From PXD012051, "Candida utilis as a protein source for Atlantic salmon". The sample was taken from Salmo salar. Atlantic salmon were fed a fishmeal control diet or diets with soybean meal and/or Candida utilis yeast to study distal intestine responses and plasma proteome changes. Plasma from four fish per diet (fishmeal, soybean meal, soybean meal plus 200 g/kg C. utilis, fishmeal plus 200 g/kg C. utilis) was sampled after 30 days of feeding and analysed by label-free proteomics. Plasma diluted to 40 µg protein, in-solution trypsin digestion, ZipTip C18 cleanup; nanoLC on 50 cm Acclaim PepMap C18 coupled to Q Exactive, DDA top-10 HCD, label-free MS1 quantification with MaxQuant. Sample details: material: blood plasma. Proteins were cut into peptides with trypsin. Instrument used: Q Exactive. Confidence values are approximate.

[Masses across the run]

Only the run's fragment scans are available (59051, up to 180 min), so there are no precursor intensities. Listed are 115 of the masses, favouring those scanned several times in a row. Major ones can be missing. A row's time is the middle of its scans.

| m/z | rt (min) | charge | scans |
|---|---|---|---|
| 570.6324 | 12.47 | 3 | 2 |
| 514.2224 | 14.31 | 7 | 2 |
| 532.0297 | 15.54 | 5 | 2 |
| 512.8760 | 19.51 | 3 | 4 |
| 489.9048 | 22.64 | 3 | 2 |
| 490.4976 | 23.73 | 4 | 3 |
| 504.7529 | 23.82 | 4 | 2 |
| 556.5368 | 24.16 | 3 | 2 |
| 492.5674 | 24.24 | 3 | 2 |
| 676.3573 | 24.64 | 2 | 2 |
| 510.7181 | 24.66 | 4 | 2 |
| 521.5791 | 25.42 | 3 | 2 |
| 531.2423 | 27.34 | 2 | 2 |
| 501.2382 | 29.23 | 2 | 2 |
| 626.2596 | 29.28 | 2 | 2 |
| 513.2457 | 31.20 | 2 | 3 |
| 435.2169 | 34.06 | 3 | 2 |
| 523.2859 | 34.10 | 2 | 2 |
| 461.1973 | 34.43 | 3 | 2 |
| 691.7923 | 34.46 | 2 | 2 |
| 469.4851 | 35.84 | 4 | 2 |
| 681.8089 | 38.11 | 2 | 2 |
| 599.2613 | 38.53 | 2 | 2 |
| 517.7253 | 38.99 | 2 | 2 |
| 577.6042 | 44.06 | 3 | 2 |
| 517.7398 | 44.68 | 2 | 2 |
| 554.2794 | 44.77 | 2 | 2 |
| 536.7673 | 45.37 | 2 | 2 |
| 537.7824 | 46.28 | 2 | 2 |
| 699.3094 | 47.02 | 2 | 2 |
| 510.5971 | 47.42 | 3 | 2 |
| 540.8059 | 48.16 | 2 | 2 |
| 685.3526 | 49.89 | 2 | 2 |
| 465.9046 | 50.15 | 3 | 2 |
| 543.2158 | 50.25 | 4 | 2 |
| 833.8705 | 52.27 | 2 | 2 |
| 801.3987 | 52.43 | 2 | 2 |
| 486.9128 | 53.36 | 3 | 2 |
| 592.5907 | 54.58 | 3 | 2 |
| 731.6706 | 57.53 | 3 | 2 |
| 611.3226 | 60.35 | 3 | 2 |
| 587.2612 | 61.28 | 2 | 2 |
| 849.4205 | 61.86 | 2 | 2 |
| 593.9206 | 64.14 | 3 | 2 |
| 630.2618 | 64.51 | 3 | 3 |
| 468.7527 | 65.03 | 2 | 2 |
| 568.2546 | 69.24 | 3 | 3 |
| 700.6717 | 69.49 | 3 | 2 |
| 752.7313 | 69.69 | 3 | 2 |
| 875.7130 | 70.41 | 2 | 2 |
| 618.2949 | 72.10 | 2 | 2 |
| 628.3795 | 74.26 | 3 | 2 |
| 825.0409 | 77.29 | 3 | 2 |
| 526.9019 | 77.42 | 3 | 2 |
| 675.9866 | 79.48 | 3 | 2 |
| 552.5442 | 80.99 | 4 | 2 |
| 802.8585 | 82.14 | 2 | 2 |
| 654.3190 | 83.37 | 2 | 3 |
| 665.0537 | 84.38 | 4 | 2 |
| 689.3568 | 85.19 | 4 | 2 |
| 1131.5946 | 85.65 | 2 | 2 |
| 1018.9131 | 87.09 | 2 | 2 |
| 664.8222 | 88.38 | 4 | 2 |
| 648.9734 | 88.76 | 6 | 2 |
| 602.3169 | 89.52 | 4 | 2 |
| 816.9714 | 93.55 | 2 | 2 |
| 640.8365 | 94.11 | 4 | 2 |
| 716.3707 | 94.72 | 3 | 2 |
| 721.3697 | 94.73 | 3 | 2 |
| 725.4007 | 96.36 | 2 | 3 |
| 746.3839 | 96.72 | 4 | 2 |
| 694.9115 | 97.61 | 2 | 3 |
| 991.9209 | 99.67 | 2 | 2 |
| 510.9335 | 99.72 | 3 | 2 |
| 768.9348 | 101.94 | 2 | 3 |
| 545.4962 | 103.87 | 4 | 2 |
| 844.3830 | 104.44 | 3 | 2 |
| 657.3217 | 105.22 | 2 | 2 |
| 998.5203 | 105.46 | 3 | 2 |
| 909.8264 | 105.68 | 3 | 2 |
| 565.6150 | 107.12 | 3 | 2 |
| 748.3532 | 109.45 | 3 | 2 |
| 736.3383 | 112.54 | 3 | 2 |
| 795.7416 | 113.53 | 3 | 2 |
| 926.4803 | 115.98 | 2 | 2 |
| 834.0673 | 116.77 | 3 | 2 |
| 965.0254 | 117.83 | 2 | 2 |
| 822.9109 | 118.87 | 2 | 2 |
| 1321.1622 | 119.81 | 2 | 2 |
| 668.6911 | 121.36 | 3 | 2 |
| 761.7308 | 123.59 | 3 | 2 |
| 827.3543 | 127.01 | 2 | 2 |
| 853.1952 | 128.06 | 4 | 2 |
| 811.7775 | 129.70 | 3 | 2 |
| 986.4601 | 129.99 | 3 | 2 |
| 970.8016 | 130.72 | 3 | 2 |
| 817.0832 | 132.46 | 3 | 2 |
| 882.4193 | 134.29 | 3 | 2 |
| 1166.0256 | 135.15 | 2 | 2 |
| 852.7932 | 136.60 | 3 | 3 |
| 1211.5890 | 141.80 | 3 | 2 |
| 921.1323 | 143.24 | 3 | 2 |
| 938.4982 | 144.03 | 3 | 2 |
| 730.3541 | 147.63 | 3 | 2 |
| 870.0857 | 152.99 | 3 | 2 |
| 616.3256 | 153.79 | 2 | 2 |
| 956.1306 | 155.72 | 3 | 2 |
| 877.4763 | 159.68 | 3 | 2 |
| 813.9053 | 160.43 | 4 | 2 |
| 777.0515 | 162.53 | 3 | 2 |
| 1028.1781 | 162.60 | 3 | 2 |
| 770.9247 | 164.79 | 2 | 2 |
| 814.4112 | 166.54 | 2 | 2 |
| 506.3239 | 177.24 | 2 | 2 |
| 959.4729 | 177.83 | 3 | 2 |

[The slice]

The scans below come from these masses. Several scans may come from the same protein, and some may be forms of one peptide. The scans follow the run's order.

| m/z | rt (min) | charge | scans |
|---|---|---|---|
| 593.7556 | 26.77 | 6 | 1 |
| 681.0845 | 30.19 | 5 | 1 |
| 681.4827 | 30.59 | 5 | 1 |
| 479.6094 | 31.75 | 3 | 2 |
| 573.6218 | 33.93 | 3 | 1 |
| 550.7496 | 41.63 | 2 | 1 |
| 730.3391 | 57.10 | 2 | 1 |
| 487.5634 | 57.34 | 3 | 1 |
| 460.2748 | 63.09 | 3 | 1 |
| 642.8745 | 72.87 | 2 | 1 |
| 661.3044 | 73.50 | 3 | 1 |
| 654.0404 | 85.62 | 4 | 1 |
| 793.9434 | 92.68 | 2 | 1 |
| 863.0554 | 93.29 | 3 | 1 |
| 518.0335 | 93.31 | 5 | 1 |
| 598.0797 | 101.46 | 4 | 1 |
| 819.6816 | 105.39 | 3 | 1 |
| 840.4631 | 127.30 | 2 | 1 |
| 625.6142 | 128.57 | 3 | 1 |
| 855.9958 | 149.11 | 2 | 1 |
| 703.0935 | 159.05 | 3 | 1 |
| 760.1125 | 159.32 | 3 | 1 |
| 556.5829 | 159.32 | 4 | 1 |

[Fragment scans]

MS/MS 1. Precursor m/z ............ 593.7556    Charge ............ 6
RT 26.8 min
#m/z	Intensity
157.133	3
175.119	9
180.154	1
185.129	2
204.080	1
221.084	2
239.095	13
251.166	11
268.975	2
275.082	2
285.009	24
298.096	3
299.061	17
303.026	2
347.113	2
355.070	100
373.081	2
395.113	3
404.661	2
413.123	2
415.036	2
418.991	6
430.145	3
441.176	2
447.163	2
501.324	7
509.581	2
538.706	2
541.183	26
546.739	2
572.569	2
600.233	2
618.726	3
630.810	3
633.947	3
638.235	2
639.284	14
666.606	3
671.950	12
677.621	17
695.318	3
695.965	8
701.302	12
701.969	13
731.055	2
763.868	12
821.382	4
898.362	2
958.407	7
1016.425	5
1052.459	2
Peptide: HC(cam)DQPSTATNC(cam)AIANGGC(cam)DHEC(cam)QNNKDGLRR isolated at M+1
ID confidence: 0.75
Close rivals: HC(cam)DQPSTATNC(cam)AIAN(deam)GGC(cam)DHEC(cam)QNNKDGLRR 0.15
Fragment assignments under the best match: 541.183 = b4, 639.284 = y16+++, 763.868 = y12++, 251.166 = y4++, 175.119 = y1, 501.324 = y4, 958.407 = y16++, 821.382 = y13++, 395.113 = b3-H2O, 298.096 = b2, 630.810 = y10++, 638.235 = b5, 275.082 = internal GGC(cam), 413.123 = b3, 509.581 = y12+++, 404.661 = b7-H2O++, 447.163 = internal ATNC(cam)

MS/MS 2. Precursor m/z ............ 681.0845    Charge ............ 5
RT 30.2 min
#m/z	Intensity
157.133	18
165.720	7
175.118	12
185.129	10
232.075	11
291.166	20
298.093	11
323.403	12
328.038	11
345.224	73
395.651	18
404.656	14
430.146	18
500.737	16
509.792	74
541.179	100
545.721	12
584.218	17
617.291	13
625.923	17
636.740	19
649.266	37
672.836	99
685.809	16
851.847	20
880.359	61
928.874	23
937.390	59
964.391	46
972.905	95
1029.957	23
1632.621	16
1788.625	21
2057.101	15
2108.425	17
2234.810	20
Peptide: HC(cam)DQPSTATNC(cam)AIANGGC(cam)DHEC(cam)QNNKDGLR isolated at M+1
ID confidence: 0.90
Fragment assignments: 541.179 = b4, 972.905 = y17++, 345.224 = y3, 880.359 = y15++, 937.390 = y16++, 964.391 = y17-NH3++, 928.874 = y16-NH3++, 851.847 = y14++, 636.740 = b11++, 157.133 = internal AI-CO, 685.809 = y11++, 404.656 = b7-H2O++, 617.291 = y10++, 175.118 = y1, 232.075 = internal C(cam)A, 298.093 = b2, 185.129 = internal AI

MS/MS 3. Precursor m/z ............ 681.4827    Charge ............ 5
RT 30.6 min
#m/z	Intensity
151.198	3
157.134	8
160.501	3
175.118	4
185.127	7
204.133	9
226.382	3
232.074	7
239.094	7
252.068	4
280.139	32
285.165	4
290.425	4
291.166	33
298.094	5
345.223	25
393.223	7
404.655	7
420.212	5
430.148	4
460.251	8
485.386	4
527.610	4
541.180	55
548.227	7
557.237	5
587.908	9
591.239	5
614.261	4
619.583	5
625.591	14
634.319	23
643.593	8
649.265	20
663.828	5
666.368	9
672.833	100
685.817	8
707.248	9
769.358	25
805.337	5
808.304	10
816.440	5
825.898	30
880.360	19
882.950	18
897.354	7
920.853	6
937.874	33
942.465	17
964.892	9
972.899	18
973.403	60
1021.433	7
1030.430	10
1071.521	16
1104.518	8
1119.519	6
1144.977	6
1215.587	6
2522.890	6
Peptide: HC(cam)DQPSTATNC(cam)AIAN(deam)GGC(cam)DHEC(cam)QNNKDGLR isolated at M+2
ID confidence: 0.75
Close rivals: HC(cam)DQPSTATN(deam)C(cam)AIANGGC(cam)DHEC(cam)QNNKDGLR isolated at M+2 0.05
Fragment assignments under the best match: 973.403 = y17++, 541.180 = b4, 937.874 = y16++, 345.223 = y3, 649.265 = y17+++, 880.360 = y15++, 625.591 = y16+++, 808.304 = b7-H2O, 707.248 = b6-H2O, 964.892 = y17-NH3++, 685.817 = y11++, 460.251 = y4, 1104.518 = y9, 897.354 = b8, 1021.433 = y18-NH3++, 404.655 = b7-H2O++, 816.440 = y7, 298.094 = b2, 175.118 = y1

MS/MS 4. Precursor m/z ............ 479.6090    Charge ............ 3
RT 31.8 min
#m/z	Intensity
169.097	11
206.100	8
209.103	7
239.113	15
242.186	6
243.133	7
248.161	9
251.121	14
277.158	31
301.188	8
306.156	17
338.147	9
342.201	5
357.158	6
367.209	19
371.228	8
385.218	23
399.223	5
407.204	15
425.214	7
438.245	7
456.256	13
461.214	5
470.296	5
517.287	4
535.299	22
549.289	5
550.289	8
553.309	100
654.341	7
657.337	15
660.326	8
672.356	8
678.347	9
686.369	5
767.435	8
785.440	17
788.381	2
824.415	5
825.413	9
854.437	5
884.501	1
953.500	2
Peptide: IKELVDSVPAHTK
ID confidence: 0.99
Fragment assignments: 553.309 = y5, 277.158 = y5++, 385.218 = y3, 535.299 = y5-H2O, 367.209 = y3-H2O, 785.440 = b7, 306.156 = internal PAH, 239.113 = internal HT, 407.204 = internal PAHT, 456.256 = y4, 169.097 = internal PA, 248.161 = y2, 371.228 = b3, 767.435 = b7-H2O, 209.103 = internal AH, 438.245 = y4-H2O, 243.133 = internal EL, 242.186 = b2, 470.296 = internal KELV, 854.437 = y8, 342.201 = internal ELV, 953.500 = y9, 884.501 = b8

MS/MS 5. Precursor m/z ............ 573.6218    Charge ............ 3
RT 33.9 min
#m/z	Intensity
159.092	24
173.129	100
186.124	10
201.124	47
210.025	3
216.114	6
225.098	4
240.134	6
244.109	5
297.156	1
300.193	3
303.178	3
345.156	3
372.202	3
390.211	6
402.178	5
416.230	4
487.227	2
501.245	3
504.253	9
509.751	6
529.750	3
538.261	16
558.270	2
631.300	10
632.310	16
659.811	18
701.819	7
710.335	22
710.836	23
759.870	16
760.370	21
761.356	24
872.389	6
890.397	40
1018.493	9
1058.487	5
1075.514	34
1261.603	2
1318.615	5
Peptide: TVVTGWGKEEQNSQR
ID confidence: 0.99
Fragment assignments: 173.129 = a2, 201.124 = b2, 890.397 = y7, 1075.514 = y9, 761.356 = y6, 159.092 = Imm-W, 710.836 = y12++ 13C, 710.335 = y12++, 760.370 = y13++ 13C, 659.811 = y11++, 632.310 = y5, 759.870 = y13++, 538.261 = y9++, 631.300 = y10++, 186.124 = internal GK, 504.253 = y4, 1018.493 = y8, 701.819 = y12-NH3++, 509.751 = y8++, 390.211 = y3, 216.114 = internal GW-CO, 872.389 = y7-H2O, 1318.615 = y11, 402.178 = internal TGWG, 1058.487 = y9-NH3, 244.109 = internal GW, 345.156 = internal TGW, 300.193 = b3, 529.750 = y9-NH3++, 501.245 = internal WGKE, 372.202 = y3-H2O, 303.178 = y2, 487.227 = y4-NH3, 1261.603 = y10

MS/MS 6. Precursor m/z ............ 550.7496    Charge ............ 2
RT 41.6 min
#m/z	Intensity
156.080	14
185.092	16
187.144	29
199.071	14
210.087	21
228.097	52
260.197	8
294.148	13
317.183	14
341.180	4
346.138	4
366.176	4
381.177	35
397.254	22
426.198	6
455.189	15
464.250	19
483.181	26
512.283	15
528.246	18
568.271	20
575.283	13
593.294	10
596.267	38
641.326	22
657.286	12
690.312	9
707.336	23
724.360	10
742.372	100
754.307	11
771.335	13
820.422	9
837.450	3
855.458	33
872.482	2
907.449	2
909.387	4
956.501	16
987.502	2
Peptide: ESLNEFSM(ox)K
ID confidence: 0.99
Fragment assignments: 381.177 = y3, 707.336 = y6-CH4SO, 464.250 = y4-CH4SO, 528.246 = y4, 317.183 = y3-CH4SO, 199.071 = b2-H2O, 771.335 = y6, 294.148 = y2, 657.286 = y5, 754.307 = y6-NH3, 593.294 = y5-CH4SO, 426.198 = b4-H2O, 907.449 = y8-CH4SO

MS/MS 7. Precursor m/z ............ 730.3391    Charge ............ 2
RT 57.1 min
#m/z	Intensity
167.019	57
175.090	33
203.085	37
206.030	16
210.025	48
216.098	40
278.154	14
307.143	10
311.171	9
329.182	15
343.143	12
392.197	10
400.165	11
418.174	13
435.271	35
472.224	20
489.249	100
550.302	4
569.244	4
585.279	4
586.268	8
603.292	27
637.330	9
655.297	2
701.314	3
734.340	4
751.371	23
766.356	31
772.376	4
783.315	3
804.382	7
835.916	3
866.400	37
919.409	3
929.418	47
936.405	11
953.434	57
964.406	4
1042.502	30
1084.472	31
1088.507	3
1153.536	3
Peptide: MASQIYYNPNMK
ID confidence: 0.99
Fragment assignments: 489.249 = y4, 929.418 = y7, 216.098 = internal SQ, 203.085 = b2, 175.090 = a2, 766.356 = y6, 1042.502 = y8, 603.292 = y5, 472.224 = y4-NH3, 329.182 = internal SQI, 278.154 = y2, 418.174 = b4, 343.143 = internal PNM, 400.165 = b4-H2O, 392.197 = y3, 311.171 = internal SQI-H2O, 586.268 = y5-NH3, 1153.536 = y9-NH3

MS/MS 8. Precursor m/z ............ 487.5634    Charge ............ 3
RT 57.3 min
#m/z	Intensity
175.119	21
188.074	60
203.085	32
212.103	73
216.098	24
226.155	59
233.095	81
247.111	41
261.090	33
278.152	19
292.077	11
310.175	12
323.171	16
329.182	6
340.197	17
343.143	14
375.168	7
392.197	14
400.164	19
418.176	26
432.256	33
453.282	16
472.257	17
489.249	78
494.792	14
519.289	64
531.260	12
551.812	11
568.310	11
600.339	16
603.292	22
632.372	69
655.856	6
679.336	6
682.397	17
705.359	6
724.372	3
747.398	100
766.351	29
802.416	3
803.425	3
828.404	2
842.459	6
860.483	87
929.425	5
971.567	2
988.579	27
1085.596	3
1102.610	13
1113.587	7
Peptide: MASQIYYNPNMK isolated at M+1
ID confidence: 0.99
Fragment assignments: 489.249 = y4, 203.085 = b2, 766.351 = y6, 418.176 = b4, 603.292 = y5, 400.164 = b4-H2O, 278.152 = y2, 392.197 = y3, 343.143 = internal PNM, 531.260 = b5, 375.168 = y3-NH3, 329.182 = internal SQI, 929.425 = y7

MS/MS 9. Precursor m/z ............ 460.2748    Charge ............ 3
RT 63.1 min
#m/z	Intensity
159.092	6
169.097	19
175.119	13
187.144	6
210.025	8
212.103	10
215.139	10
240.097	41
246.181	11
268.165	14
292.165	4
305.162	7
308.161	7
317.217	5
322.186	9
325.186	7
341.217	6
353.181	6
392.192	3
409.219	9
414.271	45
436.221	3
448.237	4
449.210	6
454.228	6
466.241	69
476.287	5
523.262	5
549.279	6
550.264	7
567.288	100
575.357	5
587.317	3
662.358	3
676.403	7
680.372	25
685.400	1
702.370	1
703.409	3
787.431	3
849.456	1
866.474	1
Peptide: YKLAVQYVPAVK
ID confidence: 0.99
Fragment assignments: 414.271 = y4, 246.181 = y2, 676.403 = y6, 317.217 = y3, 476.287 = b4, 575.357 = b5, 292.165 = b2, 787.431 = y7-NH3, 703.409 = b6, 685.400 = b6-H2O, 849.456 = b7-NH3, 866.474 = b7

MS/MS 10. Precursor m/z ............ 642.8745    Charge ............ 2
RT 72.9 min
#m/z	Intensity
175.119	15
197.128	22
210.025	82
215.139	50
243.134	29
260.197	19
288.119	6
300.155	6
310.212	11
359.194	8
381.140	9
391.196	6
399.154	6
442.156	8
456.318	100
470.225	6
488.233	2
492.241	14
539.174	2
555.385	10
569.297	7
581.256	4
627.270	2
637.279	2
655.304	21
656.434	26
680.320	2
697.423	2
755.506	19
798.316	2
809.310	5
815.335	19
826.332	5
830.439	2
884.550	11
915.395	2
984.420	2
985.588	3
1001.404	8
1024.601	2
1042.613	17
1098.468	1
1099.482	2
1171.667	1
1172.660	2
Peptide: LEGTEVTVPVIK
ID confidence: 0.99
Fragment assignments: 456.318 = y4, 215.139 = a2, 243.134 = b2, 656.434 = y6, 197.128 = internal VP, 755.506 = y7, 260.197 = y2, 1042.613 = y10, 310.212 = internal PVI, 884.550 = y8, 555.385 = y5, 300.155 = b3, 288.119 = internal EGT, 985.588 = y9, 1024.601 = y10-H2O
Another precursor seems to contribute: NPDNDVNGPWC(cam)YTTDR, charge 3, m/z 641.94; its peaks: 175.119 = y1, 391.196 = y3, 492.241 = y4, 655.304 = y5, 815.335 = y6, 826.332 = b8, 1098.468 = y8

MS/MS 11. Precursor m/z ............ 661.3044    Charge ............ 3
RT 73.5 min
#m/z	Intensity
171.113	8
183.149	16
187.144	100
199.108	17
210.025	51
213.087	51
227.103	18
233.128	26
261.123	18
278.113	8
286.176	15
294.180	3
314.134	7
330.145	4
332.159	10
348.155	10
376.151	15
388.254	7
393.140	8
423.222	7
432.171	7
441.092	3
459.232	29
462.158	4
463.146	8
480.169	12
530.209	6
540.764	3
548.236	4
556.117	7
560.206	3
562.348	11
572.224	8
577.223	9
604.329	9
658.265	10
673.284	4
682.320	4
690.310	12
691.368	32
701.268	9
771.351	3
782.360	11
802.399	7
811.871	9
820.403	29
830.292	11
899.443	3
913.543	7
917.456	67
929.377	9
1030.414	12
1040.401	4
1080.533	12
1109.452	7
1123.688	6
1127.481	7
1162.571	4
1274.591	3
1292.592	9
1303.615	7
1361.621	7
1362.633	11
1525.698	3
Peptide: YNDSPIPDYPESSEQLK
ID confidence: 0.99
Fragment assignments: 917.456 = y8, 459.232 = y8++, 820.403 = y7, 376.151 = internal PDY, 480.169 = b4, 690.310 = b6, 658.265 = internal PESSEQ, 1292.592 = y11, 604.329 = y5, 577.223 = b5, 463.146 = b4-NH3, 278.113 = b2, 393.140 = b3, 314.134 = internal PES, 388.254 = y3, 432.171 = internal SSEQ, 802.399 = y7-H2O, 423.222 = internal PIPD, 530.209 = internal PESSE, 462.158 = b4-H2O, 673.284 = b6-NH3, 540.764 = y9++, 1274.591 = y11-H2O, 899.443 = y8-H2O

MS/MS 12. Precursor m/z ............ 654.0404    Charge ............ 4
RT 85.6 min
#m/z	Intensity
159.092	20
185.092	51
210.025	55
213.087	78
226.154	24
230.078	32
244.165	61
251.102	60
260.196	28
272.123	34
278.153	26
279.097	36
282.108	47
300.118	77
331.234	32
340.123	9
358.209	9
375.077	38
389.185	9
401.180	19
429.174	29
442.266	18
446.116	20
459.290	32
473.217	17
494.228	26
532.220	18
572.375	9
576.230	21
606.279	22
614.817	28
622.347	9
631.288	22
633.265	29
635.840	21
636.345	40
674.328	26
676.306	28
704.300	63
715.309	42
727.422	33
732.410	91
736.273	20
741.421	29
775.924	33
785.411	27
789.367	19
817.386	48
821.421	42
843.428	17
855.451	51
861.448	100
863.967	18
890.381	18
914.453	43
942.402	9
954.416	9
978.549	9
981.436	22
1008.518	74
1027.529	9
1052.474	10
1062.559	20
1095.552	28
Peptide: RDMETALC(cam)LSHDFFC(cam)VHSEMK
ID confidence: 0.99
Fragment assignments: 704.300 = b6, 817.386 = b7, 715.309 = b12++, 633.265 = b5, 676.306 = a6, 494.228 = y4, 278.153 = y2, 631.288 = y5, 532.220 = b4, 890.381 = y7, 389.185 = y3-H2O, 942.402 = b15++

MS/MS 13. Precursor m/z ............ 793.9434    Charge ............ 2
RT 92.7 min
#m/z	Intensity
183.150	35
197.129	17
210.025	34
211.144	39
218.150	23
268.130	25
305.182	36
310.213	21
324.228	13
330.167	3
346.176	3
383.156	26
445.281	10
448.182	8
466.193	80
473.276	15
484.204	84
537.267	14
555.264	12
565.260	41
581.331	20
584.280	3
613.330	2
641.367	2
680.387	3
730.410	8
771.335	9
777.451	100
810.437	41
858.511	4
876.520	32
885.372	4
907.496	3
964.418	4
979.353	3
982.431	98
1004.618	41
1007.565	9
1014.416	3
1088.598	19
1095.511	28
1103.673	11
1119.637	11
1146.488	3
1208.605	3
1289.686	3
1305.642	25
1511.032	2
Peptide: LN(-nh3)GDTVKVPVLYSAK
ID confidence: 0.70
Fragment assignments: 777.451 = y7, 484.204 = b5, 466.193 = b5-H2O, 1004.618 = y9, 810.437 = b8, 565.260 = b6-H2O, 305.182 = y3, 876.520 = y8, 383.156 = b4, 268.130 = b3, 218.150 = y2, 310.213 = internal PVL, 581.331 = y5, 197.129 = internal VP, 473.276 = internal PVLY, 1119.637 = b11, 858.511 = y8-H2O, 907.496 = b9

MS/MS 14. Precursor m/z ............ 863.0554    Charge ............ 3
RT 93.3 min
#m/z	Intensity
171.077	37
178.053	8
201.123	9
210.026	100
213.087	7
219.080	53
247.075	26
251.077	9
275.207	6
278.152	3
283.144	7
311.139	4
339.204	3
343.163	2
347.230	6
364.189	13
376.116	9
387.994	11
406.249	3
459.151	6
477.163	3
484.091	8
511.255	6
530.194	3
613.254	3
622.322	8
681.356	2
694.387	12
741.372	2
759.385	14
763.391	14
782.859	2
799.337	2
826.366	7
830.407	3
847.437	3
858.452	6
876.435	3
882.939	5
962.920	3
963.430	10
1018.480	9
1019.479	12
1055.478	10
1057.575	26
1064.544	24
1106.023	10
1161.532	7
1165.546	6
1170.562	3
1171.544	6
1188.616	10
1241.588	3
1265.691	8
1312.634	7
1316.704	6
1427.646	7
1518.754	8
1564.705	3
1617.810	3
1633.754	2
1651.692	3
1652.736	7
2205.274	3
Peptide: DMETALC(cam)LSHDFFC(cam)VHSEMKK isolated at M+2
ID confidence: 0.99
Fragment assignments: 219.080 = a2, 247.075 = b2, 759.385 = y6, 1019.479 = y16++, 963.430 = y15++ 13C, 376.116 = b3, 1018.480 = y8, 622.322 = y5, 1312.634 = y10, 1161.532 = y19-NH3++, 826.366 = y13++, 1427.646 = y11, 1165.546 = y9, 858.452 = y7, 275.207 = y2, 459.151 = b4-H2O, 1564.705 = y12, 962.920 = y15++, 530.194 = b5-H2O, 406.249 = y3, 477.163 = b4, 1633.754 = y13-H2O, 741.372 = y6-H2O, 782.859 = y12++

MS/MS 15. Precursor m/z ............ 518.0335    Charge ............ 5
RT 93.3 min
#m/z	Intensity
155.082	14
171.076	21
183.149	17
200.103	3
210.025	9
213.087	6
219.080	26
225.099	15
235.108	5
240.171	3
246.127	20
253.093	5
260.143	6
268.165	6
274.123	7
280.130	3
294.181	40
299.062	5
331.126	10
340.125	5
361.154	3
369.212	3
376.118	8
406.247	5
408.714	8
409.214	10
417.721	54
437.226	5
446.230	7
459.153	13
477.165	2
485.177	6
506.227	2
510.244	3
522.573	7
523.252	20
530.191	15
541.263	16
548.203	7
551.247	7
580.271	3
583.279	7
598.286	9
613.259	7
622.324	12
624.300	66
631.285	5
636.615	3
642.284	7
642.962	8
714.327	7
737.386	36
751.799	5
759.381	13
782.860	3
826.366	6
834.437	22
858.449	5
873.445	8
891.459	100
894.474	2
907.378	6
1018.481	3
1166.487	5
Peptide: DMETALC(cam)LSHDFFC(cam)VHSEMKK isolated at M+1
ID confidence: 0.99
Fragment assignments: 219.080 = a2, 530.191 = b5-H2O, 759.381 = y6, 459.153 = b4-H2O, 622.324 = y5, 376.118 = b3, 548.203 = b5, 642.284 = y15+++, 583.279 = y9++, 714.327 = y11++, 551.247 = y13+++, 826.366 = y13++, 858.449 = y7, 406.247 = y3, 782.860 = y12++, 1018.481 = y8, 477.165 = b4

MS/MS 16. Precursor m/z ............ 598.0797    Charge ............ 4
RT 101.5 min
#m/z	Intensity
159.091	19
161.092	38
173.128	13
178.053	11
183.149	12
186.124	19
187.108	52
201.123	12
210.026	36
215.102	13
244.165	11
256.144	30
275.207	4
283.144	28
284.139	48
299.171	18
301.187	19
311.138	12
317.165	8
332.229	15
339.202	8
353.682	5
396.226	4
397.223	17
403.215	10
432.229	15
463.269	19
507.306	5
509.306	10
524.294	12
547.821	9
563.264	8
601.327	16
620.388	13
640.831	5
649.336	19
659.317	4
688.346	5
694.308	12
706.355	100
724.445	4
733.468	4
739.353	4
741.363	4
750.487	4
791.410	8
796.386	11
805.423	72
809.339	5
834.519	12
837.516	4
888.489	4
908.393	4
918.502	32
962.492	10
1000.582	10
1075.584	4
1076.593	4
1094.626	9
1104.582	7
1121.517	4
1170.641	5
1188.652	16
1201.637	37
Peptide: TSYSKPIQGLLPWLVGGEMGKK
ID confidence: 0.99
Fragment assignments: 706.355 = y7, 805.423 = y8, 284.139 = b5++, 161.092 = a2, 1201.637 = y11, 918.502 = y9, 649.336 = y6, 159.091 = Imm-W, 186.124 = internal GK, 463.269 = y4, 299.171 = internal IQG, 397.223 = internal LPW, 601.327 = y11++, 1188.652 = b11, 332.229 = y3, 403.215 = y8++, 509.306 = internal PIQGL, 962.492 = b9, 339.202 = internal PIQ, 317.165 = internal MGK, 1104.582 = y10, 1170.641 = b11-H2O, 353.682 = y7++, 688.346 = y7-H2O, 275.207 = y2, 1076.593 = b10 13C, 1075.584 = b10, 396.226 = internal PIQG
Another precursor seems to contribute: DVFYIDDKHMVNVDMMMGPK, charge 4, m/z 597.02; its peaks: 215.102 = b2, 244.165 = y2, 301.187 = y3, 432.229 = y4, 563.264 = y5, 694.308 = y6, 809.339 = y7, 1121.517 = y10

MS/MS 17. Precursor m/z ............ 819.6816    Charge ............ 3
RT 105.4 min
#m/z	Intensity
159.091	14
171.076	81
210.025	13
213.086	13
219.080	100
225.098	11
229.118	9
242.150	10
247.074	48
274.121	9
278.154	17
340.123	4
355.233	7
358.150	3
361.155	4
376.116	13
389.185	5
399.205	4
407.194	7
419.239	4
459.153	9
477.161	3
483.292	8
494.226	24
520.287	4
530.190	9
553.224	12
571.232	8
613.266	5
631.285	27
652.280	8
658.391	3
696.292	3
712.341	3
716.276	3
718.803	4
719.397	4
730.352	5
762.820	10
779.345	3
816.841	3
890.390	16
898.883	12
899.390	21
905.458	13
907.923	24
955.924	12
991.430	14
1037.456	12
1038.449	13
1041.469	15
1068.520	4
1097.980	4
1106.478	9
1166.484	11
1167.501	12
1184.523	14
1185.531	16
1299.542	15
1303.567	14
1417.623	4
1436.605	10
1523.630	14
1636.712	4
Compared with scan 12, the neutral mass is about 156.11 Da lighter. Shared peaks include scan 12's y2, y4, y5 and y7. Moved by the same mass: scan 12's b4 to 376.116 (b3 here), b5 to 477.161 (b4 here).
Peptide: DMETALC(cam)LSHDFFC(cam)VHSEMK
ID confidence: 0.99
Fragment assignments: 219.080 = a2, 247.074 = b2, 631.285 = y5, 494.226 = y4, 899.390 = y14++ 13C, 278.154 = y2, 1185.531 = y9 13C, 890.390 = y7, 1041.469 = y17++, 1299.542 = y10, 1523.630 = y12, 1184.523 = y9, 376.116 = b3, 1037.456 = y8, 1167.501 = y9-NH3, 898.883 = y14++, 225.098 = internal SH, 1436.605 = y11, 530.190 = b5-H2O, 274.121 = internal LC(cam), 459.153 = b4-H2O, 407.194 = y3, 613.266 = y5-H2O, 389.185 = y3-H2O, 730.352 = y6, 340.123 = internal SHD, 718.803 = y11++, 1636.712 = y13, 361.155 = internal C(cam)LS, 477.161 = b4, 712.341 = y6-H2O

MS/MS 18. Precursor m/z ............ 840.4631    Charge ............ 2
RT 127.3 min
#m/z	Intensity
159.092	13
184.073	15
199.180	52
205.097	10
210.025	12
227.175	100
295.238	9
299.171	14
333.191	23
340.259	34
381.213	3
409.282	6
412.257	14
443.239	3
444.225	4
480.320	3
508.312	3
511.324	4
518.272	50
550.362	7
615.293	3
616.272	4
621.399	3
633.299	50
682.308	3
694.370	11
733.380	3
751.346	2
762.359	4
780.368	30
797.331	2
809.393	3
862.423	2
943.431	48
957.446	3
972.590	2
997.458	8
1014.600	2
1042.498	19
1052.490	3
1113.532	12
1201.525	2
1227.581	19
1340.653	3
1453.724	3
Peptide: LLLLNAVYFN(deam)GQWK
ID confidence: 0.99
Fragment assignments: 227.175 = b2, 199.180 = a2, 518.272 = y4, 633.299 = y5, 943.431 = y7, 340.259 = b3, 780.368 = y6, 333.191 = y2, 1042.498 = y8, 1227.581 = y10, 412.257 = internal LLNA, 299.171 = internal LNA, 159.092 = Imm-W, 1113.532 = y9, 550.362 = b5-NH3, 444.225 = y3-NH3, 616.272 = y5-NH3, 621.399 = b6-NH3, 1340.653 = y11, 443.239 = y3-H2O

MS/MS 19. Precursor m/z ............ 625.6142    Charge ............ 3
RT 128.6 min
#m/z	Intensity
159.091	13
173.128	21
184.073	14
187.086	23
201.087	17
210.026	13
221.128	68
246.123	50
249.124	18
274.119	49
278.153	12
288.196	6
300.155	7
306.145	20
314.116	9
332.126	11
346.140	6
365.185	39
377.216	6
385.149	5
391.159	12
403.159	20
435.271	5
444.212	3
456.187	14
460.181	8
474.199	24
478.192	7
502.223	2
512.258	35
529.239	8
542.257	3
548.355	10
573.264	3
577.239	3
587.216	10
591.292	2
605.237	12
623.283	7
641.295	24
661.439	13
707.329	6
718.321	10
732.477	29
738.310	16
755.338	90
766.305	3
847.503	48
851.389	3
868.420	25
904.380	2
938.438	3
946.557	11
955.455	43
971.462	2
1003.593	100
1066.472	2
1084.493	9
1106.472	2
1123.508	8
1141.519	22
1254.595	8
Peptide: SWEAM(ox)LGESLNEFSMK
ID confidence: 0.99
Fragment assignments: 755.338 = y6, 246.123 = a2, 274.119 = b2, 955.455 = y8, 365.185 = y3, 512.258 = y4, 868.420 = y7, 641.295 = y5, 474.199 = b4, 1141.519 = y10, 403.159 = b3, 201.087 = internal EA, 738.310 = y6-NH3, 456.187 = b4-H2O, 159.091 = Imm-W, 278.153 = y2, 391.159 = internal NEF, 1084.493 = y9, 1254.595 = y11, 1123.508 = y10-H2O, 478.192 = internal NEFS, 623.283 = y5-H2O, 300.155 = internal LGE, 385.149 = b3-H2O, 851.389 = y7-NH3, 938.438 = y8-NH3, 1066.472 = y9-H2O

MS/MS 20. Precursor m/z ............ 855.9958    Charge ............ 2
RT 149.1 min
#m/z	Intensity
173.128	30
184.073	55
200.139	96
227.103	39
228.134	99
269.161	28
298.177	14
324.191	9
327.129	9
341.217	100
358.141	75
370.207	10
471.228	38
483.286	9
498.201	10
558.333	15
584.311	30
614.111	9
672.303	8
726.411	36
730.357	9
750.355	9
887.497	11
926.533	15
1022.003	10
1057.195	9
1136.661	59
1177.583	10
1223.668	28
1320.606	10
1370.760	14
Peptide: NLLFSPISISGVLTHL
ID confidence: 0.99
Fragment assignments: 341.217 = b3, 228.134 = b2, 200.139 = a2, 1136.661 = y11, 726.411 = y7, 269.161 = y2, 926.533 = y9, 1370.760 = y13, 298.177 = internal SPI, 370.207 = y3, 483.286 = y4, 324.191 = b3-NH3

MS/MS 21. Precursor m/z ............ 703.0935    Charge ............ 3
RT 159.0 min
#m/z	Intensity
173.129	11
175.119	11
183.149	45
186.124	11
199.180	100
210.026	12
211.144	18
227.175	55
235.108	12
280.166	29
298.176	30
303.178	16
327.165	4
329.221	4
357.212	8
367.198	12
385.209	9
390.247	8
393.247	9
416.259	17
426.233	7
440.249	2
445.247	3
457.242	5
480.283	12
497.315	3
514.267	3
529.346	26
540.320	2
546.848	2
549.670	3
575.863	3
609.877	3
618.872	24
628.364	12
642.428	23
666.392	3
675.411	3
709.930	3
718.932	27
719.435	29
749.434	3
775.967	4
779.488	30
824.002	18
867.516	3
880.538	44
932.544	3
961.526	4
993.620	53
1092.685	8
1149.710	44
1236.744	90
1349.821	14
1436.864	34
Peptide: LLFSPISISGVLTHLLLGAR
ID confidence: 0.99
Fragment assignments: 199.180 = a2, 1236.744 = y12, 227.175 = b2, 993.620 = y9, 183.149 = internal PI-CO, 880.538 = y8, 1149.710 = y11, 1436.864 = y14, 298.176 = internal SPI, 779.488 = y7, 719.435 = y14++ 13C, 280.166 = internal SPI-H2O, 718.932 = y14++, 529.346 = y5, 618.872 = y12++, 642.428 = y6, 824.002 = y16++, 211.144 = internal PI, 416.259 = y4, 303.178 = y3, 1349.821 = y13, 235.108 = internal FS, 175.119 = y1, 385.209 = internal SPIS, 357.212 = internal ISGV, 1092.685 = y10, 390.247 = y7++, 709.930 = y14-H2O++, 867.516 = y17++, 445.247 = internal LFSP, 609.877 = y12-H2O++, 675.411 = y13++, 932.544 = y18-NH3++, 497.315 = y9++, 540.320 = b5-H2O, 546.848 = y10++

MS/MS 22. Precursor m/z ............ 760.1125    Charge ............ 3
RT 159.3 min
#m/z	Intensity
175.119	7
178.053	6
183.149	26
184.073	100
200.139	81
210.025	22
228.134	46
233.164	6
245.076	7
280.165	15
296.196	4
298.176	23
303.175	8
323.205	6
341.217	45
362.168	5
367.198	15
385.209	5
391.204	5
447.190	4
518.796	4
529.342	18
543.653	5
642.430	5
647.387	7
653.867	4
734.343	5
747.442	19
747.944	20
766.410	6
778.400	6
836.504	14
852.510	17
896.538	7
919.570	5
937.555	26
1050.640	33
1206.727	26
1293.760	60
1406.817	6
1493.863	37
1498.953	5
Against scan 21, the neutral mass is about 171.06 Da heavier. Shared peaks include that scan's y1, y3, y5 and y6.
Peptide: NLLFSPISISGVLTH(cam)LLLGAR
ID confidence: 0.90
Fragment assignments: 200.139 = a2, 1293.760 = y12, 228.134 = b2, 341.217 = b3, 1493.863 = y14, 1050.640 = y9, 1206.727 = y11, 937.555 = y8, 298.176 = internal SPI, 747.944 = y14++ 13C, 747.442 = y14++, 529.342 = y5, 852.510 = y16++, 280.165 = internal SPI-H2O, 836.504 = y7, 303.175 = y3, 647.387 = y12++, 175.119 = y1, 323.205 = b3-H2O, 385.209 = internal SPIS, 642.430 = y6

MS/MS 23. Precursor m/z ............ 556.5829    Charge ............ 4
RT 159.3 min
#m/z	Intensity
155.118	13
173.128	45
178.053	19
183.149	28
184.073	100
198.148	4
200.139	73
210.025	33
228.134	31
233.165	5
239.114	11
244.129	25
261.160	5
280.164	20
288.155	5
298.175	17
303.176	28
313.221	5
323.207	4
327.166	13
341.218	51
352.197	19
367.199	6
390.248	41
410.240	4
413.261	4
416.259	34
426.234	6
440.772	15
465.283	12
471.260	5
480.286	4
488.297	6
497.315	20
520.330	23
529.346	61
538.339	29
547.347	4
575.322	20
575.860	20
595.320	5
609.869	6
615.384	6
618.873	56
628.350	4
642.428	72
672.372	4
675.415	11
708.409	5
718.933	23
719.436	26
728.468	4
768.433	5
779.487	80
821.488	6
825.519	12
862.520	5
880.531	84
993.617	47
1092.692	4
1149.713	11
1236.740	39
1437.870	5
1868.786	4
Peptide: NLLFSPISISGVLTHLLLGAR isolated at M+2
ID confidence: 0.99
Fragment assignments: 880.531 = y8, 779.487 = y7, 200.139 = a2, 642.428 = y6, 529.346 = y5, 618.873 = y12++, 341.218 = b3, 993.617 = y9, 390.248 = y7++, 1236.740 = y12, 416.259 = y4, 228.134 = b2, 538.339 = y10-NH3++, 303.176 = y3, 719.436 = y14++ 13C, 244.129 = internal SGV, 718.933 = y14++, 497.315 = y9++, 280.164 = internal SPI-H2O, 575.322 = b5, 352.197 = internal LTH, 298.175 = internal SPI, 440.772 = y8++, 465.283 = internal LTHL, 239.114 = internal TH, 675.415 = y13++, 1149.713 = y11, 609.869 = y12-H2O++, 261.160 = internal LF, 233.165 = internal LF-CO, 862.520 = y8-H2O, 471.260 = b4-NH3, 288.155 = internal SIS, 313.221 = a3, 768.433 = b7-NH3, 323.207 = b3-H2O, 672.372 = b6, 1092.692 = y10

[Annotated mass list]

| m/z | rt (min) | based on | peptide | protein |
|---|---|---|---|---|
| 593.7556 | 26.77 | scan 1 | HC(cam)DQPSTATNC(cam)AIANGGC(cam)DHEC(cam)QNNKDGLRR isolated at M+1 (uncertain) | proc |
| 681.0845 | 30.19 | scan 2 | HC(cam)DQPSTATNC(cam)AIANGGC(cam)DHEC(cam)QNNKDGLR isolated at M+1 | proc |
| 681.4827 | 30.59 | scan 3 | HC(cam)DQPSTATNC(cam)AIAN(deam)GGC(cam)DHEC(cam)QNNKDGLR isolated at M+2 (uncertain) | proc |
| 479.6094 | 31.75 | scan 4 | IKELVDSVPAHTK | Plasma protease C1 inhibitor isoform X1 (A0ABM3F5N5) |
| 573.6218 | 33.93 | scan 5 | TVVTGWGKEEQNSQR | proc |
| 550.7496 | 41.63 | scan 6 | ESLNEFSM(ox)K | Plasma protease C1 inhibitor isoform X1 (A0ABM3F5N5) |
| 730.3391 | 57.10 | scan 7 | MASQIYYNPNMK | Plasma protease C1 inhibitor isoform X1 (A0ABM3F5N5) |
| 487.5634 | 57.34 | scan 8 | MASQIYYNPNMK isolated at M+1 | Plasma protease C1 inhibitor isoform X1 (A0ABM3F5N5) |
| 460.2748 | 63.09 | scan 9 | YKLAVQYVPAVK | Plasma protease C1 inhibitor isoform X1 (A0ABM3F5N5) |
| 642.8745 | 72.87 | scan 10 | LEGTEVTVPVIK | proc |
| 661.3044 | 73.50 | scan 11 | YNDSPIPDYPESSEQLK | Plasma protease C1 inhibitor isoform X1 (A0ABM3F5N5) |
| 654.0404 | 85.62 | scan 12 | RDMETALC(cam)LSHDFFC(cam)VHSEMK | Plasma protease C1 inhibitor isoform X1 (A0ABM3F5N5) |
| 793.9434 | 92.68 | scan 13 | LN(-nh3)GDTVKVPVLYSAK (uncertain) | Plasma protease C1 inhibitor isoform X1 (A0ABM3F5N5), if the peptide is right |
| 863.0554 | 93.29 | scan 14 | DMETALC(cam)LSHDFFC(cam)VHSEMKK isolated at M+2 | Plasma protease C1 inhibitor isoform X1 (A0ABM3F5N5) |
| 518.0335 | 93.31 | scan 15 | DMETALC(cam)LSHDFFC(cam)VHSEMKK isolated at M+1 | Plasma protease C1 inhibitor isoform X1 (A0ABM3F5N5) |
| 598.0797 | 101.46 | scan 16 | TSYSKPIQGLLPWLVGGEMGKK | proc |
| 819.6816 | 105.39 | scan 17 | DMETALC(cam)LSHDFFC(cam)VHSEMK | Plasma protease C1 inhibitor isoform X1 (A0ABM3F5N5) |
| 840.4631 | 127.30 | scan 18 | LLLLNAVYFN(deam)GQWK | Plasma protease C1 inhibitor isoform X1 (A0ABM3F5N5) |
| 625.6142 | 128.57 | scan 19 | SWEAM(ox)LGESLNEFSMK | Plasma protease C1 inhibitor isoform X1 (A0ABM3F5N5) |
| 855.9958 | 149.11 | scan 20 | NLLFSPISISGVLTHL | Plasma protease C1 inhibitor isoform X1 (A0ABM3F5N5) |
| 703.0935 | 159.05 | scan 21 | LLFSPISISGVLTHLLLGAR | Plasma protease C1 inhibitor isoform X1 (A0ABM3F5N5) |
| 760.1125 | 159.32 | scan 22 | NLLFSPISISGVLTH(cam)LLLGAR | Plasma protease C1 inhibitor isoform X1 (A0ABM3F5N5) |
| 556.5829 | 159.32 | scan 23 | NLLFSPISISGVLTHLLLGAR isolated at M+2 | Plasma protease C1 inhibitor isoform X1 (A0ABM3F5N5) |

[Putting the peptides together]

- Scans 1, 2, 3, 5, 10 and 16: 5 peptides of Vitamin K-dependent protein C (proc, A0A1S3LUK3). These scans cover residues 118-148, 181-202, 255-266 and 319-333 of its 429 residues.
- Scans 4, 6, 7, 8, 9, 11, 12, 14, 15, 17, 18, 19, 20, 21, 22 and 23: 13 peptides of Plasma protease C1 inhibitor isoform X1 (LOC106609962, A0ABM3F5N5). These scans cover residues 56-72, 248-263, 276-296, 301-322, 333-344, 387-413 and 443-454 of its 612 residues. Scan 13 may belong here too.